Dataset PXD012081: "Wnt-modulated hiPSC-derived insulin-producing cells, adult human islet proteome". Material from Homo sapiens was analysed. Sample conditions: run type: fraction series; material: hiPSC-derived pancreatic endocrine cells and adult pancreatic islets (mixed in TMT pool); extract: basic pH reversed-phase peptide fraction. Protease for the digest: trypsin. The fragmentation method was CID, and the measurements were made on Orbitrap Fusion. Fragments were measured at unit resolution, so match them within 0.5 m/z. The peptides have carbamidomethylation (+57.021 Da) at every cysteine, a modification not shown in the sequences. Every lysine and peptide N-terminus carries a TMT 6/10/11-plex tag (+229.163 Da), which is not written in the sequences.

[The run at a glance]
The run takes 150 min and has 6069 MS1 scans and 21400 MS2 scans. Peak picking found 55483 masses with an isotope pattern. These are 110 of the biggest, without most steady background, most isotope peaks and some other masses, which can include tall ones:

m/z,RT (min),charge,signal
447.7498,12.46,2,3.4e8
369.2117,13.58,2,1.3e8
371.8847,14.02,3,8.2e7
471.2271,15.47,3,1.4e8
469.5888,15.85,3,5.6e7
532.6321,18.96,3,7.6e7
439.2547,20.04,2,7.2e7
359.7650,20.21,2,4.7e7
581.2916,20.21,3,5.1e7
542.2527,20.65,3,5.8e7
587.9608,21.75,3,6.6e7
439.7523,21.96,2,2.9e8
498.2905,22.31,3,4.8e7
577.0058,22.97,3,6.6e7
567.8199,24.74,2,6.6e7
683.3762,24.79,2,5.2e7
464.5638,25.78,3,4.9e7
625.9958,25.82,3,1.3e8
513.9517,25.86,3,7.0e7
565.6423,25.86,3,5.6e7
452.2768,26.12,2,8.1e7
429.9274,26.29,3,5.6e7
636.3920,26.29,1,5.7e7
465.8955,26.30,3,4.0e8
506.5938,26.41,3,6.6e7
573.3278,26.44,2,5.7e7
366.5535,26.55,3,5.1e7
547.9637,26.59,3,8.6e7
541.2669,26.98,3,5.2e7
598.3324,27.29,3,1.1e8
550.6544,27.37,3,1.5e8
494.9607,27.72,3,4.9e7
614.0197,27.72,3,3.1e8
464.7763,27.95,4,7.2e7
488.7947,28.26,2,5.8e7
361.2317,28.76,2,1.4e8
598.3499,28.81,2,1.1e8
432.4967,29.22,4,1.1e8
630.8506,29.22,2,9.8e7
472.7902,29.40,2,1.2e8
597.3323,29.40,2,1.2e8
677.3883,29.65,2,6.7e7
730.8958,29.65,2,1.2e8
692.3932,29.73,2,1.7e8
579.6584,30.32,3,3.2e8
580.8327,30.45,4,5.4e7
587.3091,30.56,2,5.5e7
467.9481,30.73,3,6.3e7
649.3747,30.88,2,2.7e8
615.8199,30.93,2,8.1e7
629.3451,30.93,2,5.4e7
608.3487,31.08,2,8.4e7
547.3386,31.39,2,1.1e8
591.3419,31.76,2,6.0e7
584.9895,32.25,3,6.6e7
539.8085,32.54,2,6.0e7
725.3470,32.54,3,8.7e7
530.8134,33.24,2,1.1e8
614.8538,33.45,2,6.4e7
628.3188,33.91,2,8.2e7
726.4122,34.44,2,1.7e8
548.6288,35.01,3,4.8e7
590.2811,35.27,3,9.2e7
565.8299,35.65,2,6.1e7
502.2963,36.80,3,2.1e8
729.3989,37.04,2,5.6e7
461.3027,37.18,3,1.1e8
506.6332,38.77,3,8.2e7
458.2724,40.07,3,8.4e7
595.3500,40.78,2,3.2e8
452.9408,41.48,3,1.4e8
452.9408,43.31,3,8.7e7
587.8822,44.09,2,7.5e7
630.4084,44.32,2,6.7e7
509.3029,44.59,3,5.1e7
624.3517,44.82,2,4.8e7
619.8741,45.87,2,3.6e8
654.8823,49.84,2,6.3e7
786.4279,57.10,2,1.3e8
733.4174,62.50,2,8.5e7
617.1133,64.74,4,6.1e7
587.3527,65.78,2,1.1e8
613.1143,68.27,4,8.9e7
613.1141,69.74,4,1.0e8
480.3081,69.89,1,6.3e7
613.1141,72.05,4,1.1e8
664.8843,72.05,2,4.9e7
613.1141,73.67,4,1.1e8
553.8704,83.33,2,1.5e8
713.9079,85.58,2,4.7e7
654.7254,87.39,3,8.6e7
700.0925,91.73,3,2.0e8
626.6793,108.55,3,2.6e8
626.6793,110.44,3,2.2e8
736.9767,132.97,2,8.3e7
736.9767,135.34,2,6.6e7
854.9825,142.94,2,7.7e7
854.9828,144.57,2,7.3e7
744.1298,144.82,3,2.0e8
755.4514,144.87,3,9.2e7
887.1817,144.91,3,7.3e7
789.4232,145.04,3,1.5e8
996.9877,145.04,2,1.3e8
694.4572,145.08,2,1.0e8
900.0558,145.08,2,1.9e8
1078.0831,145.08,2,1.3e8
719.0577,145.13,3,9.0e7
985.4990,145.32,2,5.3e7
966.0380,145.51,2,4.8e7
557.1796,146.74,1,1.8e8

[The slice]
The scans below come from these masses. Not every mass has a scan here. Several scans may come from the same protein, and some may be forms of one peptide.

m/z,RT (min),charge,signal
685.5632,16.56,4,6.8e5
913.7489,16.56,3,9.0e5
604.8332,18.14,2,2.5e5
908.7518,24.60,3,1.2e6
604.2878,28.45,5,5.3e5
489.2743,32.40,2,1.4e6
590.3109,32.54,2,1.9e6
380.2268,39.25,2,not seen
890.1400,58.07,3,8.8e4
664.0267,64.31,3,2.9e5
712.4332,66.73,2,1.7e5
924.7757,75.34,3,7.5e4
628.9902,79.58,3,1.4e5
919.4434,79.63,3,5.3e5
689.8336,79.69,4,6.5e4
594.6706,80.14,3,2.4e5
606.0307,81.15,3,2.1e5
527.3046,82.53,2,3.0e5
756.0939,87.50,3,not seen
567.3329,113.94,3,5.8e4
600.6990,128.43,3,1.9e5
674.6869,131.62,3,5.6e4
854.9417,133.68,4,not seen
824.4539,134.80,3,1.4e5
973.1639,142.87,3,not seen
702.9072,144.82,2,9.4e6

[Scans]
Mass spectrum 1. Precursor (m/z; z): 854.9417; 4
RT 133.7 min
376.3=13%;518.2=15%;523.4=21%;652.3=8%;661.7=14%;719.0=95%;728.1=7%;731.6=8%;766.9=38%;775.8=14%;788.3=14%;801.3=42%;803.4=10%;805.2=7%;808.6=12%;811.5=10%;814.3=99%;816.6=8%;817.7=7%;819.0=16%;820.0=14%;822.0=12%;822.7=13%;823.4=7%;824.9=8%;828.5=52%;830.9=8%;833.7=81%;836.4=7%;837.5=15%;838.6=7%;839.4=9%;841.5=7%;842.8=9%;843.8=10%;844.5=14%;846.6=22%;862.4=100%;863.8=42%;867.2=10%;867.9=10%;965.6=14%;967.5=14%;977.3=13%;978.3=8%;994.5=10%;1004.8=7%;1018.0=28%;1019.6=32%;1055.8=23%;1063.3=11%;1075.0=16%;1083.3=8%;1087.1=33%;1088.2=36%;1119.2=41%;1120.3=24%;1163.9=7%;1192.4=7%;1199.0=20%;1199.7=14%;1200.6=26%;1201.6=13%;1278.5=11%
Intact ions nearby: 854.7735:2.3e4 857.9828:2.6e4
Identified fragments:
| m/z | ion |
|---|---|
| 376.3 | y1 +K |
| 523.4 | y2 +F |
| 652.3 | y3 +E |
| 862.4 | y5 +PL |
| 766.9 | y16^3 |
| 805.2 | y17^3 +D |
| 967.5 | y21^3 |
| 518.2 | b2 +CQ |
| 728.1 | b4 +PI |
| 775.8 | b16^3 |
| 814.3 | b17^3 +D |
| 1278.5 | b18^2 +D |
| 965.6 | b21^3 +PLE |
| 844.5 | y5-18 |
| 839.4 | b5-18 |
Putative peptide: CQPIEFDATGNRDYAKDDPLEFK
Estimated probability: 99%
Protein: Integrin alpha-V (ITGAV, P06756)

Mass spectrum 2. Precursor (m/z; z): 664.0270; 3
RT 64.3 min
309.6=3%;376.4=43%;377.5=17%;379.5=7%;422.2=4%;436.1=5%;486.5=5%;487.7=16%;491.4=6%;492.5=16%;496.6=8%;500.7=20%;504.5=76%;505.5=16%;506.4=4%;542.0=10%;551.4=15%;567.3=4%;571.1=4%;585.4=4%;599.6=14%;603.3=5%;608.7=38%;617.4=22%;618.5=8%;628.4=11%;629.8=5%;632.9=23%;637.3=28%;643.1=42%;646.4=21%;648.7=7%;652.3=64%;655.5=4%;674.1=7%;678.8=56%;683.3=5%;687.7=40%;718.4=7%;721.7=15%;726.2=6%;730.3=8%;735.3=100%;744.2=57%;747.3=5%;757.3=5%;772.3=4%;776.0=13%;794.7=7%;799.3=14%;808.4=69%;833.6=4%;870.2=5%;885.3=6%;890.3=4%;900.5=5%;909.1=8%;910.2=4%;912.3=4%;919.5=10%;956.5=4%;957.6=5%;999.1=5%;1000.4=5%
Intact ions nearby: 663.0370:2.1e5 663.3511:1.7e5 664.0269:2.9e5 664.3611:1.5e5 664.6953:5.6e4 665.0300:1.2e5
Identified fragments:
| m/z | ion |
|---|---|
| 376.4 | y1 +K |
| 504.5 | y2 +Q |
| 718.4 | y4 +TL |
| 585.4 | b3 +HFA |
| 500.7 | b7^2 |
| 608.7 | b9^2 +TD |
| 687.7 | b11^2 +GT |
| 744.2 | b12^2 +L |
| 808.4 | b13^2 +Q |
| 542.0 | b8-18^2 |
| 599.6 | b9-18^2 or y3-18 |
| 617.4 | y3 or y9^2 |
| 505.5 | y2 isotope |
Putative peptide: HFADGLETDGTLQK
Estimated probability: 99%
Protein: Kinetochore-associated protein DSN1 homolog (DSN1, Q9H410)

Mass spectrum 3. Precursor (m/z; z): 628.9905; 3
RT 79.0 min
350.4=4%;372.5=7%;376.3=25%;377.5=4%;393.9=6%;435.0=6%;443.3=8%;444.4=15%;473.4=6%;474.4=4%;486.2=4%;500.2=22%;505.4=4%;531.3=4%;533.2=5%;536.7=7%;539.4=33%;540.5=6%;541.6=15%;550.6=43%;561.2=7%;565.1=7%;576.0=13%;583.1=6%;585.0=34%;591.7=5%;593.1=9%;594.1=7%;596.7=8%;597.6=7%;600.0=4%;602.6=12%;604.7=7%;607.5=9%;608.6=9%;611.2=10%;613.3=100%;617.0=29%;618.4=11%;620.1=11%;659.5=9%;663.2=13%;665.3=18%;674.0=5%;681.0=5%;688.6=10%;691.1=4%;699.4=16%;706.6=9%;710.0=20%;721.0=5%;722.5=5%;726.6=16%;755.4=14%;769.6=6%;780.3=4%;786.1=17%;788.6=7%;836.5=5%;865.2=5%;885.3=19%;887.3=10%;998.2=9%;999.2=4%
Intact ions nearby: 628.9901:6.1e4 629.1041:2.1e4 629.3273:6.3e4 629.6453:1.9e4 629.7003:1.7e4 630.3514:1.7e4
Identified fragments:
| m/z | ion |
|---|---|
| 376.3 | y1 +K |
| 539.4 | y2 +Y |
| 699.4 | y3 +C |
| 786.1 | y4 +S |
| 887.3 | y5 +T |
| 444.4 | y5^2 |
| 611.2 | y8^2 +GYI |
| 665.3 | b4 |
| 885.3 | b6 +GY |
| 443.3 | b6^2 |
| 550.6 | b8^2 +IT |
| 755.4 | b11^2 +SCY |
| 585.0 | b9-18^2 |
| 500.2 | b3-18 or b7^2 |
| 377.5 | y1 isotope |
| 540.5 | y2 isotope |
Putative peptide: SSNFGYITSCYK
Estimated probability: 99%
Protein: PAN2-PAN3 deadenylation complex subunit PAN3 (PAN3, Q58A45)

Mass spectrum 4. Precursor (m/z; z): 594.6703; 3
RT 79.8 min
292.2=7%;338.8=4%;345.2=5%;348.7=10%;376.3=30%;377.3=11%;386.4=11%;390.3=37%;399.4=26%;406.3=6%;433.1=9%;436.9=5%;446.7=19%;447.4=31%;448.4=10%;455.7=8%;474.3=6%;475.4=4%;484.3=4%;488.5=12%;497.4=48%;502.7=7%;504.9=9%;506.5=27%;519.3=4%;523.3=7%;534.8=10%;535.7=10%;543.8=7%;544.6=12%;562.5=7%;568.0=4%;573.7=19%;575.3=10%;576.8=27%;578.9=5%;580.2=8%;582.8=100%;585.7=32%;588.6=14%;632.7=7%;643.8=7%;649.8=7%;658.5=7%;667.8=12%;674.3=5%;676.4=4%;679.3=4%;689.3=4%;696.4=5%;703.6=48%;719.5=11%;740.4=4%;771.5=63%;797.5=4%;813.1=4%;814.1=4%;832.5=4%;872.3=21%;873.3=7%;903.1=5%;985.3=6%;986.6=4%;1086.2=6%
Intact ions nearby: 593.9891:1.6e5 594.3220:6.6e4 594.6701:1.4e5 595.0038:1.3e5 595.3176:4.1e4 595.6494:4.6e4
Identified fragments:
| m/z | ion |
|---|---|
| 573.7 | y5 |
| 771.5 | y7 +PT |
| 386.4 | y7^2 |
| 436.9 | y8^2 +T |
| 719.5 | y13^2 |
| 345.2 | b1 +D |
| 348.7 | b4^2 +THL |
| 797.5 | b5 +T |
| 399.4 | b5^2 |
| 506.5 | b7^2 +IT |
| 497.4 | b7-18^2 |
| 446.7 | y12^3 or b2 |
Putative peptide: DTHLTITPTVLGER
Estimated probability: 99%
Protein: Sedoheptulokinase (SHPK, Q9UHJ6)

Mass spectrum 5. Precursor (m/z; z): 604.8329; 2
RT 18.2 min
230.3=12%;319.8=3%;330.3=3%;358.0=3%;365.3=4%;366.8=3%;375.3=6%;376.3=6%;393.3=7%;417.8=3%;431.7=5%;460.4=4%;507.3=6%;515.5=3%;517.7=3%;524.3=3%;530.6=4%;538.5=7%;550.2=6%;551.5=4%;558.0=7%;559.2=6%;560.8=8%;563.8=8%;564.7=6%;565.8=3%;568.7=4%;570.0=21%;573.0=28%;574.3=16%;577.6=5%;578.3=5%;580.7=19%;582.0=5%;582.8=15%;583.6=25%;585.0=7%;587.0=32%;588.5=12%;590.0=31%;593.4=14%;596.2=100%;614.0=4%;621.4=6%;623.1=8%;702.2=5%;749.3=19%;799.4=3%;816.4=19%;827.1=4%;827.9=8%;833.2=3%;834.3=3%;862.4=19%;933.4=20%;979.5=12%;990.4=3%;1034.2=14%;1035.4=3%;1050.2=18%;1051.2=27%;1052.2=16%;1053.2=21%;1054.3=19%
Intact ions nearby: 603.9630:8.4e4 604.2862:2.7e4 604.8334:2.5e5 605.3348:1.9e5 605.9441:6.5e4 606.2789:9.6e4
Identified fragments:
| m/z | ion |
|---|---|
| 460.4 | y4 |
| 588.5 | y5 +Q |
| 702.2 | y6 +N |
| 816.4 | y7 +N |
| 393.3 | b1 +Y |
| 507.3 | b2 +N |
| 621.4 | b3 +N |
| 749.3 | b4 +Q |
| 862.4 | b5 +L |
| 933.4 | b6 +A |
| 799.4 | y7-17 |
| 365.3 | a1 |
| 593.4 | a3 |
| 596.2 | precursor-18^2 |
Putative peptide: YNNQLATR
Estimated probability: 99%
Protein: Integrin alpha-V (ITGAV, P06756)

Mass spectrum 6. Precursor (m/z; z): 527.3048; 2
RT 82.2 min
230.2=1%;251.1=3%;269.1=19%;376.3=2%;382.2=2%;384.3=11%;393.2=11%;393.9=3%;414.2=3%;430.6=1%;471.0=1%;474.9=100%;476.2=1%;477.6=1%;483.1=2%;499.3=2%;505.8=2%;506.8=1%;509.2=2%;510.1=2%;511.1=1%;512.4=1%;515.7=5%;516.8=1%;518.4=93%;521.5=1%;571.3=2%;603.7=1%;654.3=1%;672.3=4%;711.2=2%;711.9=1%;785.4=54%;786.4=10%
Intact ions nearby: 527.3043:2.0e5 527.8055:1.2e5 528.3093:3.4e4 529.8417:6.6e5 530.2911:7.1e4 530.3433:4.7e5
Identified fragments:
| m/z | ion |
|---|---|
| 269.1 | y2 +YS |
| 483.1 | y4 +TI |
| 571.3 | b3 +EVI |
| 672.3 | b4 +T |
| 785.4 | b5 +I |
| 251.1 | y2-18 |
| 518.4 | precursor-18^2 |
| 786.4 | b5 isotope |
Putative peptide: EVITIYS
Estimated probability: 45%
Protein: Solute carrier family 12 member 6 (SLC12A6, Q9UHW9) (or a close relative), if the peptide is right

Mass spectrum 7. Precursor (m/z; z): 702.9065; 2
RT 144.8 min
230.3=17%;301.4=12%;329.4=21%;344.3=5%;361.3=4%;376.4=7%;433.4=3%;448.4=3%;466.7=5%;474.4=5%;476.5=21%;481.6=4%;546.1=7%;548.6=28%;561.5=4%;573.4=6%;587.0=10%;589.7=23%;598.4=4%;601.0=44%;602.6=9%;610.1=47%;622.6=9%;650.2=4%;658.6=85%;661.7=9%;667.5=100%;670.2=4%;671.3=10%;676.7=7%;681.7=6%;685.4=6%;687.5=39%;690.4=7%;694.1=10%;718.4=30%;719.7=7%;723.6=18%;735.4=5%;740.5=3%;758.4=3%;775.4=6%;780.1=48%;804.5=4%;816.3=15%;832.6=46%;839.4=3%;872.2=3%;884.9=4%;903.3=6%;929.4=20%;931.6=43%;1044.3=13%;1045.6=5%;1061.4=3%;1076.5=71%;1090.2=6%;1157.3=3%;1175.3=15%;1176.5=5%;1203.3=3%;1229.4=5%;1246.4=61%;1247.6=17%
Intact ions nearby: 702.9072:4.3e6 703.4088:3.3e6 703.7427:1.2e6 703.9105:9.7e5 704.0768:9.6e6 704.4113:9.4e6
Identified fragments:
| m/z | ion |
|---|---|
| 361.3 | y3 +RDA |
| 474.4 | y4 +I |
| 573.4 | y5 +V |
| 687.5 | y6 +N |
| 816.3 | y7 +E |
| 929.4 | y8 +L |
| 1076.5 | y9 +F |
| 329.4 | b1 +V |
| 476.5 | b2 +F |
| 589.7 | b3 +L |
| 718.4 | b4 +E |
| 832.6 | b5 +N |
| 931.6 | b6 +V |
| 601.0 | b8^2 +IR |
| 658.6 | b9^2 +D |
| 301.4 | a1 |
| 448.4 | a2 |
| 561.5 | a3 |
| 690.4 | a4 |
| 804.5 | a5 |
| 694.1 | precursor-18^2 |
Putative peptide: VFLENVIRDA
Estimated probability: 99%
Protein: Histone H4 (H4C1, P62805)

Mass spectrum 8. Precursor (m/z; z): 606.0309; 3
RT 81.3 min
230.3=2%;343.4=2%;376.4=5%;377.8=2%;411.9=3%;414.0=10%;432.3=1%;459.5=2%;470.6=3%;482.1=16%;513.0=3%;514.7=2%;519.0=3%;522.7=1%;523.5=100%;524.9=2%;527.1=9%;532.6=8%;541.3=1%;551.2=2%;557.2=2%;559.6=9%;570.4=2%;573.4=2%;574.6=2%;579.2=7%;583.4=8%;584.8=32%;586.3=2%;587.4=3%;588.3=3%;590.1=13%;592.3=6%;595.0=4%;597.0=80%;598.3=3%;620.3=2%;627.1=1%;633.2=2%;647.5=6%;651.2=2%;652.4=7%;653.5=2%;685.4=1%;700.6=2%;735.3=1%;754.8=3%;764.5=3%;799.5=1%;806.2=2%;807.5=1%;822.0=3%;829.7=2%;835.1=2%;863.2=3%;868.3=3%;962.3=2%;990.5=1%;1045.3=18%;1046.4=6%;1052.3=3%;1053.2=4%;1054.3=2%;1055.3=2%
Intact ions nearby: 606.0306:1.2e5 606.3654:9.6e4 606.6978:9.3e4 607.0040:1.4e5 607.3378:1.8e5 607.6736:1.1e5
Identified fragments:
| m/z | ion |
|---|---|
| 376.4 | y1 +K |
| 523.5 | y2 +M[+15.9949] |
| 651.2 | y3 +Q |
| 764.5 | y4 +L |
| 414.0 | b5^2 |
| 527.1 | b7^2 +LI |
| 583.4 | b8^2 +L |
| 647.5 | b9^2 +Q |
Putative peptide: RPVEDLILQM[+15.9949]K
Estimated probability: 95%
Protein: Probable ATP-dependent RNA helicase DHX37 (DHX37, Q8IY37)

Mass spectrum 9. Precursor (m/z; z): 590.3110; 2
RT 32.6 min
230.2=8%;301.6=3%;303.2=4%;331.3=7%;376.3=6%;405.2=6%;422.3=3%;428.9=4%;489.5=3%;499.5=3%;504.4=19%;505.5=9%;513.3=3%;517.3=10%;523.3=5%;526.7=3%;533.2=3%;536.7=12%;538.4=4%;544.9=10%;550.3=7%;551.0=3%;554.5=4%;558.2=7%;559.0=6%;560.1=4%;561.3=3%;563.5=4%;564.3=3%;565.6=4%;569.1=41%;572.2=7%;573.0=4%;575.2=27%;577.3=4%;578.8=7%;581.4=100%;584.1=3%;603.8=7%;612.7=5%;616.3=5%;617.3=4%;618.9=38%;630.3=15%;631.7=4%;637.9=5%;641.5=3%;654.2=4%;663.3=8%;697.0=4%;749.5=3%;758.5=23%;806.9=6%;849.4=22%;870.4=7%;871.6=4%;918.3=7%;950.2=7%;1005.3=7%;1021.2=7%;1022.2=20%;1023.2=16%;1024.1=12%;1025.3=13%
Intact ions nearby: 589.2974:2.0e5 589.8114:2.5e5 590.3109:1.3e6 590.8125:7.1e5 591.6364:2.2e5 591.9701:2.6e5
Identified fragments:
| m/z | ion |
|---|---|
| 422.3 | y3 +CSR |
| 550.3 | y4 +Q |
| 663.3 | y5 +L |
| 849.4 | y6 +W |
| 331.3 | b1 +T |
| 517.3 | b2 +W |
| 630.3 | b3 +L |
| 758.5 | b4 +Q |
| 918.3 | b5 +C |
| 1005.3 | b6 +S |
| 405.2 | y3-17 |
| 533.2 | y4-17 |
| 303.2 | a1 |
| 581.4 | precursor-18^2 |
Putative peptide: TWLQCSR
Estimated probability: 99%
Protein: Solute carrier family 26 member 6 (SLC26A6, Q9BXS9)

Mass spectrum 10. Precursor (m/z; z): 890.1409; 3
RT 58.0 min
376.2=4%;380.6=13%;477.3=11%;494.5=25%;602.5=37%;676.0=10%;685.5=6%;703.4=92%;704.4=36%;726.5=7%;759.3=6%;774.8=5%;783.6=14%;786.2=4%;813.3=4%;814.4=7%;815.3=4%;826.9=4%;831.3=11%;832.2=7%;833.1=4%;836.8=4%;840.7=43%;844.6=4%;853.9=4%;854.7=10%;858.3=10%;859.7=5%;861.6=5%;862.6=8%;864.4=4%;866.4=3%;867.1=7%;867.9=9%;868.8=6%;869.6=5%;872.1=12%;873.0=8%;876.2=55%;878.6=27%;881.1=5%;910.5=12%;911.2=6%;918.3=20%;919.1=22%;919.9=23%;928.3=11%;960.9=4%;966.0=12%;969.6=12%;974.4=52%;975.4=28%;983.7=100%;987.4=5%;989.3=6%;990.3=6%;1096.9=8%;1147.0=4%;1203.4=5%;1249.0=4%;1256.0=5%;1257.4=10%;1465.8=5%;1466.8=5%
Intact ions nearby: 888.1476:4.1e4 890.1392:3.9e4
Identified fragments:
| m/z | ion |
|---|---|
| 376.2 | y1 +K |
| 477.3 | y2 +T |
| 703.4 | y4 +PE |
| 831.3 | y5 +Q |
| 918.3 | y6 +S |
| 1465.8 | y11 |
| 759.3 | b3 +GKD |
| 380.6 | b3^2 |
| 987.4 | b5 +LD |
| 494.5 | b5^2 |
| 1203.4 | b7 +TD |
| 602.5 | b7^2 |
| 676.0 | b8^2 +F |
| 726.5 | b9^2 +T |
| 783.6 | b10^2 +N |
| 840.7 | b11^2 +N |
| 876.2 | b12^2 +A |
| 919.9 | b13^2 +S |
| 983.7 | b14^2 +Q |
| 1147.0 | b17^2 +PET |
| 813.3 | y5-18 |
| 814.4 | y5-17 |
| 910.5 | b13-18^2 |
| 974.4 | b14-18^2 |
| 704.4 | y4 isotope |
| 815.3 | y5-17 isotope |
| 832.2 | y5 isotope |
| 1466.8 | y11 isotope |
Putative peptide: GKDLDTDFTNNASQPETK
Estimated probability: 99%
Protein: Carboxypeptidase D (CPD, O75976)

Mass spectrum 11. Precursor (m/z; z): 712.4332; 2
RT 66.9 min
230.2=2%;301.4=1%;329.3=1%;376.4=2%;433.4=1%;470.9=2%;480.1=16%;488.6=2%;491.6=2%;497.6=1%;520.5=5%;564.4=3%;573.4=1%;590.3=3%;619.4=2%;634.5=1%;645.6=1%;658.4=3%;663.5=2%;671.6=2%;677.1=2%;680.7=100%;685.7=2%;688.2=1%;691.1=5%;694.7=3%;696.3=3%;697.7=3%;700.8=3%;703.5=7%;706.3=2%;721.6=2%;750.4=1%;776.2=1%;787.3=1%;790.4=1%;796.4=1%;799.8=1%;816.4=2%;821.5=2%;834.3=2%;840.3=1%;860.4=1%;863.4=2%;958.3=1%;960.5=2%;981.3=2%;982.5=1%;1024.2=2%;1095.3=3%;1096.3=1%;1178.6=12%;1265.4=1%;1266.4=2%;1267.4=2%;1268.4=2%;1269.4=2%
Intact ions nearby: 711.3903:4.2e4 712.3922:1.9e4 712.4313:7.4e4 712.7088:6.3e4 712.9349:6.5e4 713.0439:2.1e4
Identified fragments:
| m/z | ion |
|---|---|
| 376.4 | y1 +K |
| 564.4 | y3 +ST |
| 480.1 | y7-18^2 |
| 703.5 | precursor-18^2 |
Putative peptide: AM[+15.9949]LSLVSTK
Estimated probability: 90%
Protein: Receptor-type tyrosine-protein phosphatase gamma (PTPRG, P23470)

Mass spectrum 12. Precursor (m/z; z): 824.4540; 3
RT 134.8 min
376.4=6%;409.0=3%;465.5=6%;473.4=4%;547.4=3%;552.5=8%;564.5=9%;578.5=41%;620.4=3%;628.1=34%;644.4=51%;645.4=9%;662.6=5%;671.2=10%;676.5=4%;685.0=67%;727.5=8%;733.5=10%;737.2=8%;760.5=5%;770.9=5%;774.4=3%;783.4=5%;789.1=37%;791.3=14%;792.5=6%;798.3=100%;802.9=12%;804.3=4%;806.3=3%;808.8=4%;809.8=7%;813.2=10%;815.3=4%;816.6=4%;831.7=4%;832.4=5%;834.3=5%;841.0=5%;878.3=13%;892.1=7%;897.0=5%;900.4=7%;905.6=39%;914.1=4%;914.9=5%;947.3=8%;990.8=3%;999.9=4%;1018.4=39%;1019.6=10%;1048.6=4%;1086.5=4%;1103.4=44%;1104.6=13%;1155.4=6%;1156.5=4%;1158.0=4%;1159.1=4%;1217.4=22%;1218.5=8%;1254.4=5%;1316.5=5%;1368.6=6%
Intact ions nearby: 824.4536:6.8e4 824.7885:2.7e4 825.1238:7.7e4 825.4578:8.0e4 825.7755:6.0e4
Identified fragments:
| m/z | ion |
|---|---|
| 547.4 | y3 +GNK |
| 644.4 | y4 +P |
| 791.3 | y5 +F |
| 878.3 | y6 +S |
| 1103.4 | y8 +PQ |
| 1217.4 | y9 +N |
| 1316.5 | y10 +V |
| 999.9 | y16^2 |
| 834.3 | b5 |
| 947.3 | b6 +L |
| 1018.4 | b7 +A |
| 1155.4 | b8 +H |
| 578.5 | b8^2 |
| 628.1 | b9^2 +V |
| 1368.6 | b10 +N |
| 685.0 | b10^2 |
| 733.5 | b11^2 +P |
| 841.0 | b13^2 +QS |
| 1048.6 | b17^2 |
| 905.6 | b14-18^2 |
| 645.4 | y4 isotope |
| 792.5 | y5 isotope |
| 1156.5 | b8 isotope |
| 1218.5 | y9 isotope |
Putative peptide: NEFITLAHVNPQSFPGNK
Estimated probability: 99%
Protein: Poly(A) polymerase gamma (PAPOLG, Q9BWT3)

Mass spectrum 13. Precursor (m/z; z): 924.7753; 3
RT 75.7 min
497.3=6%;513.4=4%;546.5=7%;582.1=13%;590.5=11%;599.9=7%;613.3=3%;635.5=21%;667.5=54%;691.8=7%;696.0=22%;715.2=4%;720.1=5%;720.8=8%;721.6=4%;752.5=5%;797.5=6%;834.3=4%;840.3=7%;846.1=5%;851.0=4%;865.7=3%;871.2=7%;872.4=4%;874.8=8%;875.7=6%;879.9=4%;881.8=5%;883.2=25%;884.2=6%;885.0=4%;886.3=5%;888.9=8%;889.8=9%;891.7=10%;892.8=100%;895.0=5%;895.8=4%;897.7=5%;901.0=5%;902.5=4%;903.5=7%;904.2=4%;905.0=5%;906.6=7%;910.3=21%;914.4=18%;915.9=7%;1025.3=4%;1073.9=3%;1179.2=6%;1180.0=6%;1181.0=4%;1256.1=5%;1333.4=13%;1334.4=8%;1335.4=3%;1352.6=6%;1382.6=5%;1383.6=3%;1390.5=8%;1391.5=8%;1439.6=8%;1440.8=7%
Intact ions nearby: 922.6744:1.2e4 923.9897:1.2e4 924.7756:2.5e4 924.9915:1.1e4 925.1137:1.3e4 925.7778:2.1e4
Identified fragments:
| m/z | ion |
|---|---|
| 1025.3 | y9 |
| 1333.4 | y13 |
| 667.5 | y13^2 |
| 1390.5 | y14 +G |
| 696.0 | y14^2 |
| 635.5 | b9^2 |
| 1382.6 | b10 +L |
| 1439.6 | b11 +G |
| 720.8 | b11^2 |
| 797.5 | b13^2 +PG |
| 846.1 | b14^2 +P |
| 1256.1 | b22^2 |
| 910.3 | y8-18 |
| 914.4 | b16-17^2 or b16-18^2 |
| 1334.4 | y13 isotope |
| 1383.6 | b10 isotope |
| 1391.5 | y14 isotope |
| 1440.8 | b11 isotope |
Putative peptide: TH[+15.9949]CLALQEALGPGPGPTGDDDYSR
Estimated probability: 35%
Protein: Probable thioesterase PNKD (PNKD, Q8N490), if the peptide is right

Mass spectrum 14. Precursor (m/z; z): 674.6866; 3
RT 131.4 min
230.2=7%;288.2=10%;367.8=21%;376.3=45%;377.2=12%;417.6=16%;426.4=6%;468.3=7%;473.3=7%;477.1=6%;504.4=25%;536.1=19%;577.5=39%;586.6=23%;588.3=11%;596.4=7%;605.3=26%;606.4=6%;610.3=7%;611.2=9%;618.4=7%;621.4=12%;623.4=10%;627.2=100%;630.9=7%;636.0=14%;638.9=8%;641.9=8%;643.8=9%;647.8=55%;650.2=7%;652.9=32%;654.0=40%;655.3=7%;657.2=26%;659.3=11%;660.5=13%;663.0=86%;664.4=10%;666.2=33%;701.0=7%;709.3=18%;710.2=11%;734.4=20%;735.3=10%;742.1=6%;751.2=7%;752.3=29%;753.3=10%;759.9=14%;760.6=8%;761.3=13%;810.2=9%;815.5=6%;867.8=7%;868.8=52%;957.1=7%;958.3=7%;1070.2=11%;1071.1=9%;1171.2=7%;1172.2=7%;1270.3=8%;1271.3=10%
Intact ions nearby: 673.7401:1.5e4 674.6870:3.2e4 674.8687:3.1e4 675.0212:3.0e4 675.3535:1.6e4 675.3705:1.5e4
Identified fragments:
| m/z | ion |
|---|---|
| 376.3 | y1 +K |
| 504.4 | y2 +Q |
| 605.3 | y3 +T |
| 426.4 | y5^2 +VM[+15.9949] |
| 664.4 | y9^2 |
| 536.1 | b7^2 |
| 586.6 | b8^2 +T |
| 636.0 | b9^2 +V |
| 709.3 | b10^2 +M[+15.9949] |
| 759.9 | b11^2 +T |
| 734.4 | y4-18 |
| 473.3 | b2-18 |
| 621.4 | b3-17 |
| 577.5 | b8-18^2 |
| 627.2 | b9-18^2 |
| 610.3 | a3 |
| 606.4 | y3 isotope |
| 735.3 | y4-18 isotope |
Putative peptide: M[+15.9949]NFGDFLTVM[+15.9949]TQK
Estimated probability: 99%
Protein: Centrin-2 (CETN2, P41208)

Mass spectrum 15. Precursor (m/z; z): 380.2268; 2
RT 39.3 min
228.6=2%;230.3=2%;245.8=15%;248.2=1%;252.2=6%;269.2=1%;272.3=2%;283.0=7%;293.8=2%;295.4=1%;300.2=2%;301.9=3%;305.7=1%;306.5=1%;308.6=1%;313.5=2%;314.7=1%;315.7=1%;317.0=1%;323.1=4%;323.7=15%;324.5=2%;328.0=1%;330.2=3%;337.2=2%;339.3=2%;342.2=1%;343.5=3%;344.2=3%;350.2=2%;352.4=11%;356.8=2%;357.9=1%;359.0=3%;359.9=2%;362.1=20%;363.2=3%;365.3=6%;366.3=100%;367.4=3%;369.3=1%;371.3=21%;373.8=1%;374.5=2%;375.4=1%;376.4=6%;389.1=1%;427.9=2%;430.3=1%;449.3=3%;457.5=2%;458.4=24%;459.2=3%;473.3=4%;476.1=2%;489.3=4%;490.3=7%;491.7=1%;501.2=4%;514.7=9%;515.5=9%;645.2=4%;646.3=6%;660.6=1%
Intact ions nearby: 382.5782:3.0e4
Identified fragments: nothing assigned
Putative peptide: unassigned

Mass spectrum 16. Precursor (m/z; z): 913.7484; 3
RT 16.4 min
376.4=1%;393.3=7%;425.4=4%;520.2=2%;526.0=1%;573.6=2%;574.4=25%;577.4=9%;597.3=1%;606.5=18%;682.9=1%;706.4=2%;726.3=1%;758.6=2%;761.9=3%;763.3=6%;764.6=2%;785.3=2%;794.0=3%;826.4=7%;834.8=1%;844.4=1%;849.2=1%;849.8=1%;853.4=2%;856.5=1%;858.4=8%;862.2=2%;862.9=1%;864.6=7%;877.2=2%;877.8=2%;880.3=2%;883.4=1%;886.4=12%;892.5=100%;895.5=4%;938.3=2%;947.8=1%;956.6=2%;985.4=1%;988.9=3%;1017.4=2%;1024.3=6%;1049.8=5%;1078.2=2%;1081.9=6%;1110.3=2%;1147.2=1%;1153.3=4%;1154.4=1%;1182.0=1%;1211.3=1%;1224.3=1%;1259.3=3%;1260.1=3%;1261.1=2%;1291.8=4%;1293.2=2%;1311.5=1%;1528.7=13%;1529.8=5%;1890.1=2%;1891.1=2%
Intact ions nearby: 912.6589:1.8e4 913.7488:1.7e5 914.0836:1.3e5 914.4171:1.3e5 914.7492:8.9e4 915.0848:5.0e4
Identified fragments:
| m/z | ion |
|---|---|
| 520.2 | y3 +GSK |
| 763.3 | y6 +GEG |
| 864.6 | y7 +T |
| 1024.3 | y8 +C |
| 1153.3 | y9 +E |
| 1528.7 | y13 |
| 425.4 | b3^2 +M[+15.9949]KD |
| 606.5 | b6^2 +CSN[+0.9840] |
| 794.0 | b10^2 |
| 858.4 | b11^2 +E |
| 938.3 | b12^2 +C |
| 988.9 | b13^2 +T |
| 1017.4 | b14^2 +G |
| 1081.9 | b15^2 +E |
| 577.4 | y4 or y9^2 |
| 1154.4 | y9 isotope |
| 1529.8 | y13 isotope |
Putative peptide: M[+15.9949]KDCSN[+0.9840]GCSAECTGEGGSK
Estimated probability: 98%
Protein: Branched-chain-amino-acid aminotransferase, cytosolic (BCAT1, P54687)

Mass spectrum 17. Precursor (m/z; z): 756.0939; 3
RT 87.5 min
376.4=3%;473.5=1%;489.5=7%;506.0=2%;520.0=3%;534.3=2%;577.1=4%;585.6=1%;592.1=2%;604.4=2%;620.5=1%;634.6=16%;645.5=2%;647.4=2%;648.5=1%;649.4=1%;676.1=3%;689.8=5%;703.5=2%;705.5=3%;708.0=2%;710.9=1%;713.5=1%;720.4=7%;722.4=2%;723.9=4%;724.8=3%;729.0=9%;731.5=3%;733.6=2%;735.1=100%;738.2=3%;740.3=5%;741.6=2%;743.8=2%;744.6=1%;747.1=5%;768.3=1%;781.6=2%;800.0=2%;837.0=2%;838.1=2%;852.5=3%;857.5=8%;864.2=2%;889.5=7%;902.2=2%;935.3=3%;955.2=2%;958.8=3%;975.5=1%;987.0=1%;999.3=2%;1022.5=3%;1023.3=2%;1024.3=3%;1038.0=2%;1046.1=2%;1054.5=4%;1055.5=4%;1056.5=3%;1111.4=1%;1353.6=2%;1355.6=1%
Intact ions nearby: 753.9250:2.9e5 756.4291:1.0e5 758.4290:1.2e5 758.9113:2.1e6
Identified fragments:
| m/z | ion |
|---|---|
| 376.4 | y1 +K |
| 489.5 | y2 +L |
| 705.5 | y4 +TD |
| 852.5 | y5 +F |
| 731.5 | b3 +SGK |
| 520.0 | b6^2 +PPI |
| 577.1 | b7^2 +N |
| 634.6 | b8^2 +D |
| 708.0 | b9^2 +M[+15.9949] |
| 889.5 | b12^2 +FTD |
Putative peptide: SGKPPINDM[+15.9949]FTDLK
Estimated probability: 99%
Protein: Utrophin (UTRN, P46939)

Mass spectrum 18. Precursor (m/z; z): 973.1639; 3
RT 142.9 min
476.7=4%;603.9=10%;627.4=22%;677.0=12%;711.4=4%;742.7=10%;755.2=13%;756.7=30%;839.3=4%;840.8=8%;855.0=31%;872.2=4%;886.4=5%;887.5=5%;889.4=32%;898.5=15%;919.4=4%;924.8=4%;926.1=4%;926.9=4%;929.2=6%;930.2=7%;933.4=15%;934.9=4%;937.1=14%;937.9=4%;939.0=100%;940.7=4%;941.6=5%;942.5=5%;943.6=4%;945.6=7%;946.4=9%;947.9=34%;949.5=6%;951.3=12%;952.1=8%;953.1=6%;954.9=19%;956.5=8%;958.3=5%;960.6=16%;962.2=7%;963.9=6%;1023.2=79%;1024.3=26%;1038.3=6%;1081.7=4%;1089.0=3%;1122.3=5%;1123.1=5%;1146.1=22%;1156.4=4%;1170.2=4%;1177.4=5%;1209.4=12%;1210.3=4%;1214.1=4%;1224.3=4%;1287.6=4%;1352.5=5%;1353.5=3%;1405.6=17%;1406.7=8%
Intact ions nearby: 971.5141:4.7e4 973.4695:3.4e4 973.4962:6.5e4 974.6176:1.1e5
Identified fragments:
| m/z | ion |
|---|---|
| 627.4 | y5 |
| 839.3 | y7 +PD |
| 1023.2 | y9 +PS |
| 1209.4 | y11 +SV |
| 1405.6 | y13 +PV |
| 755.2 | b4 |
| 951.3 | b6 +PV |
| 1038.3 | b7 +S |
| 1352.5 | b10 +SVQ |
| 677.0 | b10^2 |
| 756.7 | b11^2 +C |
| 855.0 | b13^2 +PV |
| 898.5 | b14^2 +S |
| 947.9 | b15^2 +V |
| 1146.1 | b19^2 |
| 933.4 | b6-18 |
| 603.9 | b9-18^2 |
| 889.4 | b14-18^2 |
| 939.0 | b15-18^2 |
| 952.1 | b6 isotope |
| 1024.3 | y9 isotope |
| 1210.3 | y11 isotope |
| 1353.5 | b10 isotope |
| 1406.7 | y13 isotope |
Putative peptide: DLCHPVSSVQCPVSVPSPDPELLR
Estimated probability: 99%
Protein: Integrator complex assembly factor WDR73 (WDR73, Q6P4I2)

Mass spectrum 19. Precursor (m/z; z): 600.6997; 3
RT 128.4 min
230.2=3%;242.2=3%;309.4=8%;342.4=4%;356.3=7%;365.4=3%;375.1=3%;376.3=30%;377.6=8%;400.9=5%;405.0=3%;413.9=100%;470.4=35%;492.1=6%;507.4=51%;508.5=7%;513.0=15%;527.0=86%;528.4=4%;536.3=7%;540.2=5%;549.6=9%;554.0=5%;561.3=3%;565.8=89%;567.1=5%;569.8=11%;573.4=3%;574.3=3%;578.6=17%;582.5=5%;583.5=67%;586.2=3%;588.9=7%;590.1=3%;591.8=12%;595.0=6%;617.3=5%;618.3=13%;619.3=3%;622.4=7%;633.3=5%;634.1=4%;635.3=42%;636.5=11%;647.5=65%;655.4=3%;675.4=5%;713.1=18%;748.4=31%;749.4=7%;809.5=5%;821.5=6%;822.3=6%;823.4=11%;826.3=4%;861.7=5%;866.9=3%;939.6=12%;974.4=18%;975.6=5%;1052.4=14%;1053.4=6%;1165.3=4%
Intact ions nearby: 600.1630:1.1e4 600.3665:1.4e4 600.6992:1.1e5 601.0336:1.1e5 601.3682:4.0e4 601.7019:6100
Relative to scan 8, the neutral mass is about 15.99 Da lighter. The peaks in common include scan 8's b5^2, b7^2, b8^2, b9^2 and y1. Moved by the same mass: that scan's y2 to 507.4, y3 to 635.3, y4 to 748.4.
Identified fragments:
| m/z | ion |
|---|---|
| 376.3 | y1 +K |
| 507.4 | y2 +M |
| 635.3 | y3 +Q |
| 748.4 | y4 +L |
| 974.4 | y6 +LI |
| 242.2 | b2^2 +RP |
| 582.5 | b3 +V |
| 826.3 | b5 +ED |
| 413.9 | b5^2 |
| 939.6 | b6 +L |
| 470.4 | b6^2 |
| 1052.4 | b7 +I |
| 527.0 | b7^2 |
| 583.5 | b8^2 +L |
| 647.5 | b9^2 +Q |
| 713.1 | b10^2 +M |
| 618.3 | y3-17 |
| 508.5 | y2 isotope |
| 619.3 | y3-17 isotope |
| 636.5 | y3 isotope |
| 749.4 | y4 isotope |
| 1053.4 | b7 isotope |
Putative peptide: RPVEDLILQMK
Estimated probability: 99%
Protein: Probable ATP-dependent RNA helicase DHX37 (DHX37, Q8IY37)

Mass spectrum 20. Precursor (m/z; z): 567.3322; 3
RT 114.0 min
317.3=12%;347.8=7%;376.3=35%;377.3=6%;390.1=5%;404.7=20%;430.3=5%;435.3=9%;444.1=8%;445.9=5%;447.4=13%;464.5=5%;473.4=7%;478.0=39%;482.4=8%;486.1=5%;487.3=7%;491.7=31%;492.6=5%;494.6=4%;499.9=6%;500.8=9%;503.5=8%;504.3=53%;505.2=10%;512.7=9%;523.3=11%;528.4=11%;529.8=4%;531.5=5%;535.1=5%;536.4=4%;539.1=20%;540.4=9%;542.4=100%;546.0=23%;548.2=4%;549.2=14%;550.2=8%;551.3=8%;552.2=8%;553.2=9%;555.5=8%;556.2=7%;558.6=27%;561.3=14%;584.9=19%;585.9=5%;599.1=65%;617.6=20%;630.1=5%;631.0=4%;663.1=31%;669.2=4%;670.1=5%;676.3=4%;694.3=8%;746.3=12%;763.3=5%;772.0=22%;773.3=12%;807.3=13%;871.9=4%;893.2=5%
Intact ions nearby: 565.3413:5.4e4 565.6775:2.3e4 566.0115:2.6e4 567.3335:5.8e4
Identified fragments:
| m/z | ion |
|---|---|
| 376.3 | y1 +K |
| 504.3 | y2 +Q |
| 617.6 | y3 +L |
| 746.3 | y4 +E |
| 447.4 | y5^2 +M[+15.9949] |
| 553.2 | y7^2 +VL |
| 694.3 | b4 |
| 807.3 | b5 +L |
| 404.7 | b5^2 |
| 478.0 | b6^2 +M[+15.9949] |
| 542.4 | b7^2 +E |
| 599.1 | b8^2 +L |
| 663.1 | b9^2 +Q |
| 487.3 | y2-17 |
| 561.3 | precursor-18^3 |
| 377.3 | y1 isotope |
| 505.2 | y2 isotope |
Putative peptide: LHDVLM[+15.9949]ELQK
Estimated probability: 99%
Protein: Utrophin (UTRN, P46939)

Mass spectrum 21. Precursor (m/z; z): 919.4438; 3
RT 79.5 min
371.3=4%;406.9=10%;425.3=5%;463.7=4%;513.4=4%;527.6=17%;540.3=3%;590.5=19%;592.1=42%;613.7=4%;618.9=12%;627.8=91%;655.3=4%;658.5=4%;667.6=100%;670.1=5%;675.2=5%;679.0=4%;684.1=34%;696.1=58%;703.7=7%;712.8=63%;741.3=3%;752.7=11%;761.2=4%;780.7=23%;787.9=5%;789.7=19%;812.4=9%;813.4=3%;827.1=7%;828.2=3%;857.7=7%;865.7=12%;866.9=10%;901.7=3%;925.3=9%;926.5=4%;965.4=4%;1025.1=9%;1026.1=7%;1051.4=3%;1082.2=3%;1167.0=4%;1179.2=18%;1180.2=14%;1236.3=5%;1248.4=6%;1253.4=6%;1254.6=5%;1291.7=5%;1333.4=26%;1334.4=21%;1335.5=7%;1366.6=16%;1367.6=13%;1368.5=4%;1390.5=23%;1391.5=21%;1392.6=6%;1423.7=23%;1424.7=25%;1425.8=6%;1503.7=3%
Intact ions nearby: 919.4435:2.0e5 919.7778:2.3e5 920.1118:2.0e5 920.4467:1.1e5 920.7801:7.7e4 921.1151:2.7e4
Identified fragments:
| m/z | ion |
|---|---|
| 655.3 | y5 |
| 827.1 | y7 +GD |
| 1236.3 | y12 |
| 618.9 | y12^2 |
| 1333.4 | y13 +P |
| 667.6 | y13^2 |
| 1390.5 | y14 +G |
| 696.1 | y14^2 |
| 752.7 | y15^2 +L |
| 787.9 | y16^2 +A |
| 741.3 | b4 |
| 371.3 | b4^2 |
| 812.4 | b5 +A |
| 406.9 | b5^2 |
| 925.3 | b6 +L |
| 527.6 | b7^2 +Q |
| 592.1 | b8^2 +E |
| 1253.4 | b9 +A |
| 627.8 | b9^2 |
| 1366.6 | b10 +L |
| 684.1 | b10^2 |
| 1423.7 | b11 +G |
| 712.8 | b11^2 |
| 789.7 | b13^2 +PG |
| 965.4 | b17^2 |
| 1051.4 | b19^2 +GD |
| 1291.7 | b23^2 |
| 780.7 | b13-18^2 or b13-17^2 |
| 813.4 | b5 isotope |
| 828.2 | y7 isotope |
| 926.5 | b6 isotope |
| 1334.4 | y13 isotope |
| 1367.6 | b10 isotope |
| 1391.5 | y14 isotope |
| 1424.7 | b11 isotope |
Putative peptide: THCLALQEALGPGPGPTGDDDYSR
Estimated probability: 99%
Protein: Probable thioesterase PNKD (PNKD, Q8N490)

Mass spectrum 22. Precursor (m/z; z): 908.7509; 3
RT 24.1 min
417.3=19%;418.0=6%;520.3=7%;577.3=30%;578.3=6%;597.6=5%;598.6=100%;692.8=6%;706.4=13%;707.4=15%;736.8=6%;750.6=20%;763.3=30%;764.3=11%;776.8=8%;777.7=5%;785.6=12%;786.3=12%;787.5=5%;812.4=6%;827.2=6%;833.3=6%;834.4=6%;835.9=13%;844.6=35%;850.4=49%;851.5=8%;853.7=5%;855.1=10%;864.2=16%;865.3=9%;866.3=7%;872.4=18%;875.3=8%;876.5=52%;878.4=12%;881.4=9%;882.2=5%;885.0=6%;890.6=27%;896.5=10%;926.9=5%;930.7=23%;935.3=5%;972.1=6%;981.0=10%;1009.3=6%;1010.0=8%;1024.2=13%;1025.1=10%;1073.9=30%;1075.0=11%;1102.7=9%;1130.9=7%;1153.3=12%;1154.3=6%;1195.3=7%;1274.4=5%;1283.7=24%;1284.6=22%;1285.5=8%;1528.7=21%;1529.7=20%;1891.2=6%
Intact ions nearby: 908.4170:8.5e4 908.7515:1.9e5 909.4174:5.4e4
Identified fragments:
| m/z | ion |
|---|---|
| 520.3 | y3 +GSK |
| 706.4 | y5 +EG |
| 763.3 | y6 +G |
| 864.2 | y7 +T |
| 1024.2 | y8 +C |
| 1153.3 | y9 +E |
| 736.8 | y12^2 +CSA |
| 1528.7 | y13 +G |
| 833.3 | b3 +MKD |
| 417.3 | b3^2 |
| 1195.3 | b6 +CSN[+0.9840] |
| 598.6 | b6^2 |
| 750.6 | b9^2 +GCS |
| 785.6 | b10^2 +A |
| 850.4 | b11^2 +E |
| 930.7 | b12^2 +C |
| 981.0 | b13^2 +T |
| 1009.3 | b14^2 +G |
| 1073.9 | b15^2 +E |
| 1102.7 | b16^2 +G |
| 1130.9 | b17^2 +G |
| 776.8 | b10-18^2 |
| 577.3 | y4 or y9^2 |
| 764.3 | y6 isotope |
| 865.3 | y7 isotope |
| 1025.1 | y8 isotope |
| 1154.3 | y9 isotope |
| 1529.7 | y13 isotope |
Putative peptide: MKDCSN[+0.9840]GCSAECTGEGGSK selected as M+1
Estimated probability: 90%
Protein: Branched-chain-amino-acid aminotransferase, cytosolic (BCAT1, P54687)

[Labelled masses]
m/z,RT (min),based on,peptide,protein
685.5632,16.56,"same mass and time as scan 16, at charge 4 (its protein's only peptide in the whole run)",M[+15.9949]KDCSN[+0.9840]GCSAECTGEGGSK,BCAT1 (rests on one peptide)
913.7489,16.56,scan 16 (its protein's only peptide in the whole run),M[+15.9949]KDCSN[+0.9840]GCSAECTGEGGSK,BCAT1 (rests on one peptide)
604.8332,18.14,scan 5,YNNQLATR,ITGAV
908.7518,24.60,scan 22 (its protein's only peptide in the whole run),MKDCSN[+0.9840]GCSAECTGEGGSK selected as M+1,BCAT1 (rests on one peptide)
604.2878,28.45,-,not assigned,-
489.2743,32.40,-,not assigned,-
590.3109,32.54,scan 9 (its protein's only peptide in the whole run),TWLQCSR,SLC26A6 (rests on one peptide)
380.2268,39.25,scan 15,not assigned,-
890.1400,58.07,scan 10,GKDLDTDFTNNASQPETK,CPD
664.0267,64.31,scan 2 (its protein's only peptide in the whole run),HFADGLETDGTLQK,DSN1 (rests on one peptide)
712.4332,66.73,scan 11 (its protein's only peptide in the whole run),AM[+15.9949]LSLVSTK,PTPRG (rests on one peptide)
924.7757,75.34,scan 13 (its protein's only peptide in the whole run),TH[+15.9949]CLALQEALGPGPGPTGDDDYSR (only a guess),"PNKD, if the peptide is right (rests on one peptide)"
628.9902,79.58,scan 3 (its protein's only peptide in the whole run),SSNFGYITSCYK,PAN3 (rests on one peptide)
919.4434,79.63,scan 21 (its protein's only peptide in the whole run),THCLALQEALGPGPGPTGDDDYSR,PNKD (rests on one peptide)
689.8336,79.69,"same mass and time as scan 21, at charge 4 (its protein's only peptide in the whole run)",THCLALQEALGPGPGPTGDDDYSR,PNKD (rests on one peptide)
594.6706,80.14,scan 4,DTHLTITPTVLGER,SHPK
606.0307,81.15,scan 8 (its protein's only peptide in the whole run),RPVEDLILQM[+15.9949]K,DHX37 (rests on one peptide)
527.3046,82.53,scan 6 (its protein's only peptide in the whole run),EVITIYS (only a guess),"SLC12A6 (or a close relative), if the peptide is right (rests on one peptide)"
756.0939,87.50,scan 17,SGKPPINDM[+15.9949]FTDLK,UTRN
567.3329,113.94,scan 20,LHDVLM[+15.9949]ELQK,UTRN
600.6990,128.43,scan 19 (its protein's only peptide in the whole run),RPVEDLILQMK,DHX37 (rests on one peptide)
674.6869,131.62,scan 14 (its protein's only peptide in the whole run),M[+15.9949]NFGDFLTVM[+15.9949]TQK,CETN2 (rests on one peptide)
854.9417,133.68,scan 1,CQPIEFDATGNRDYAKDDPLEFK,ITGAV
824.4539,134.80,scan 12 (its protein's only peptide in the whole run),NEFITLAHVNPQSFPGNK,PAPOLG (rests on one peptide)
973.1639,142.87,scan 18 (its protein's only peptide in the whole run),DLCHPVSSVQCPVSVPSPDPELLR,WDR73 (rests on one peptide)
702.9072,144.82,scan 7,VFLENVIRDA,H4C1

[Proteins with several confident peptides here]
- Scans 1 and 5: 2 peptides of Integrin alpha-V (ITGAV, P06756). These scans cover residues 97-119 and 234-241 of its 1048 residues.
- Scans 17 and 20: 2 peptides of Utrophin (UTRN, P46939). These scans cover residues 48-61 and 415-424 of its 3433 residues.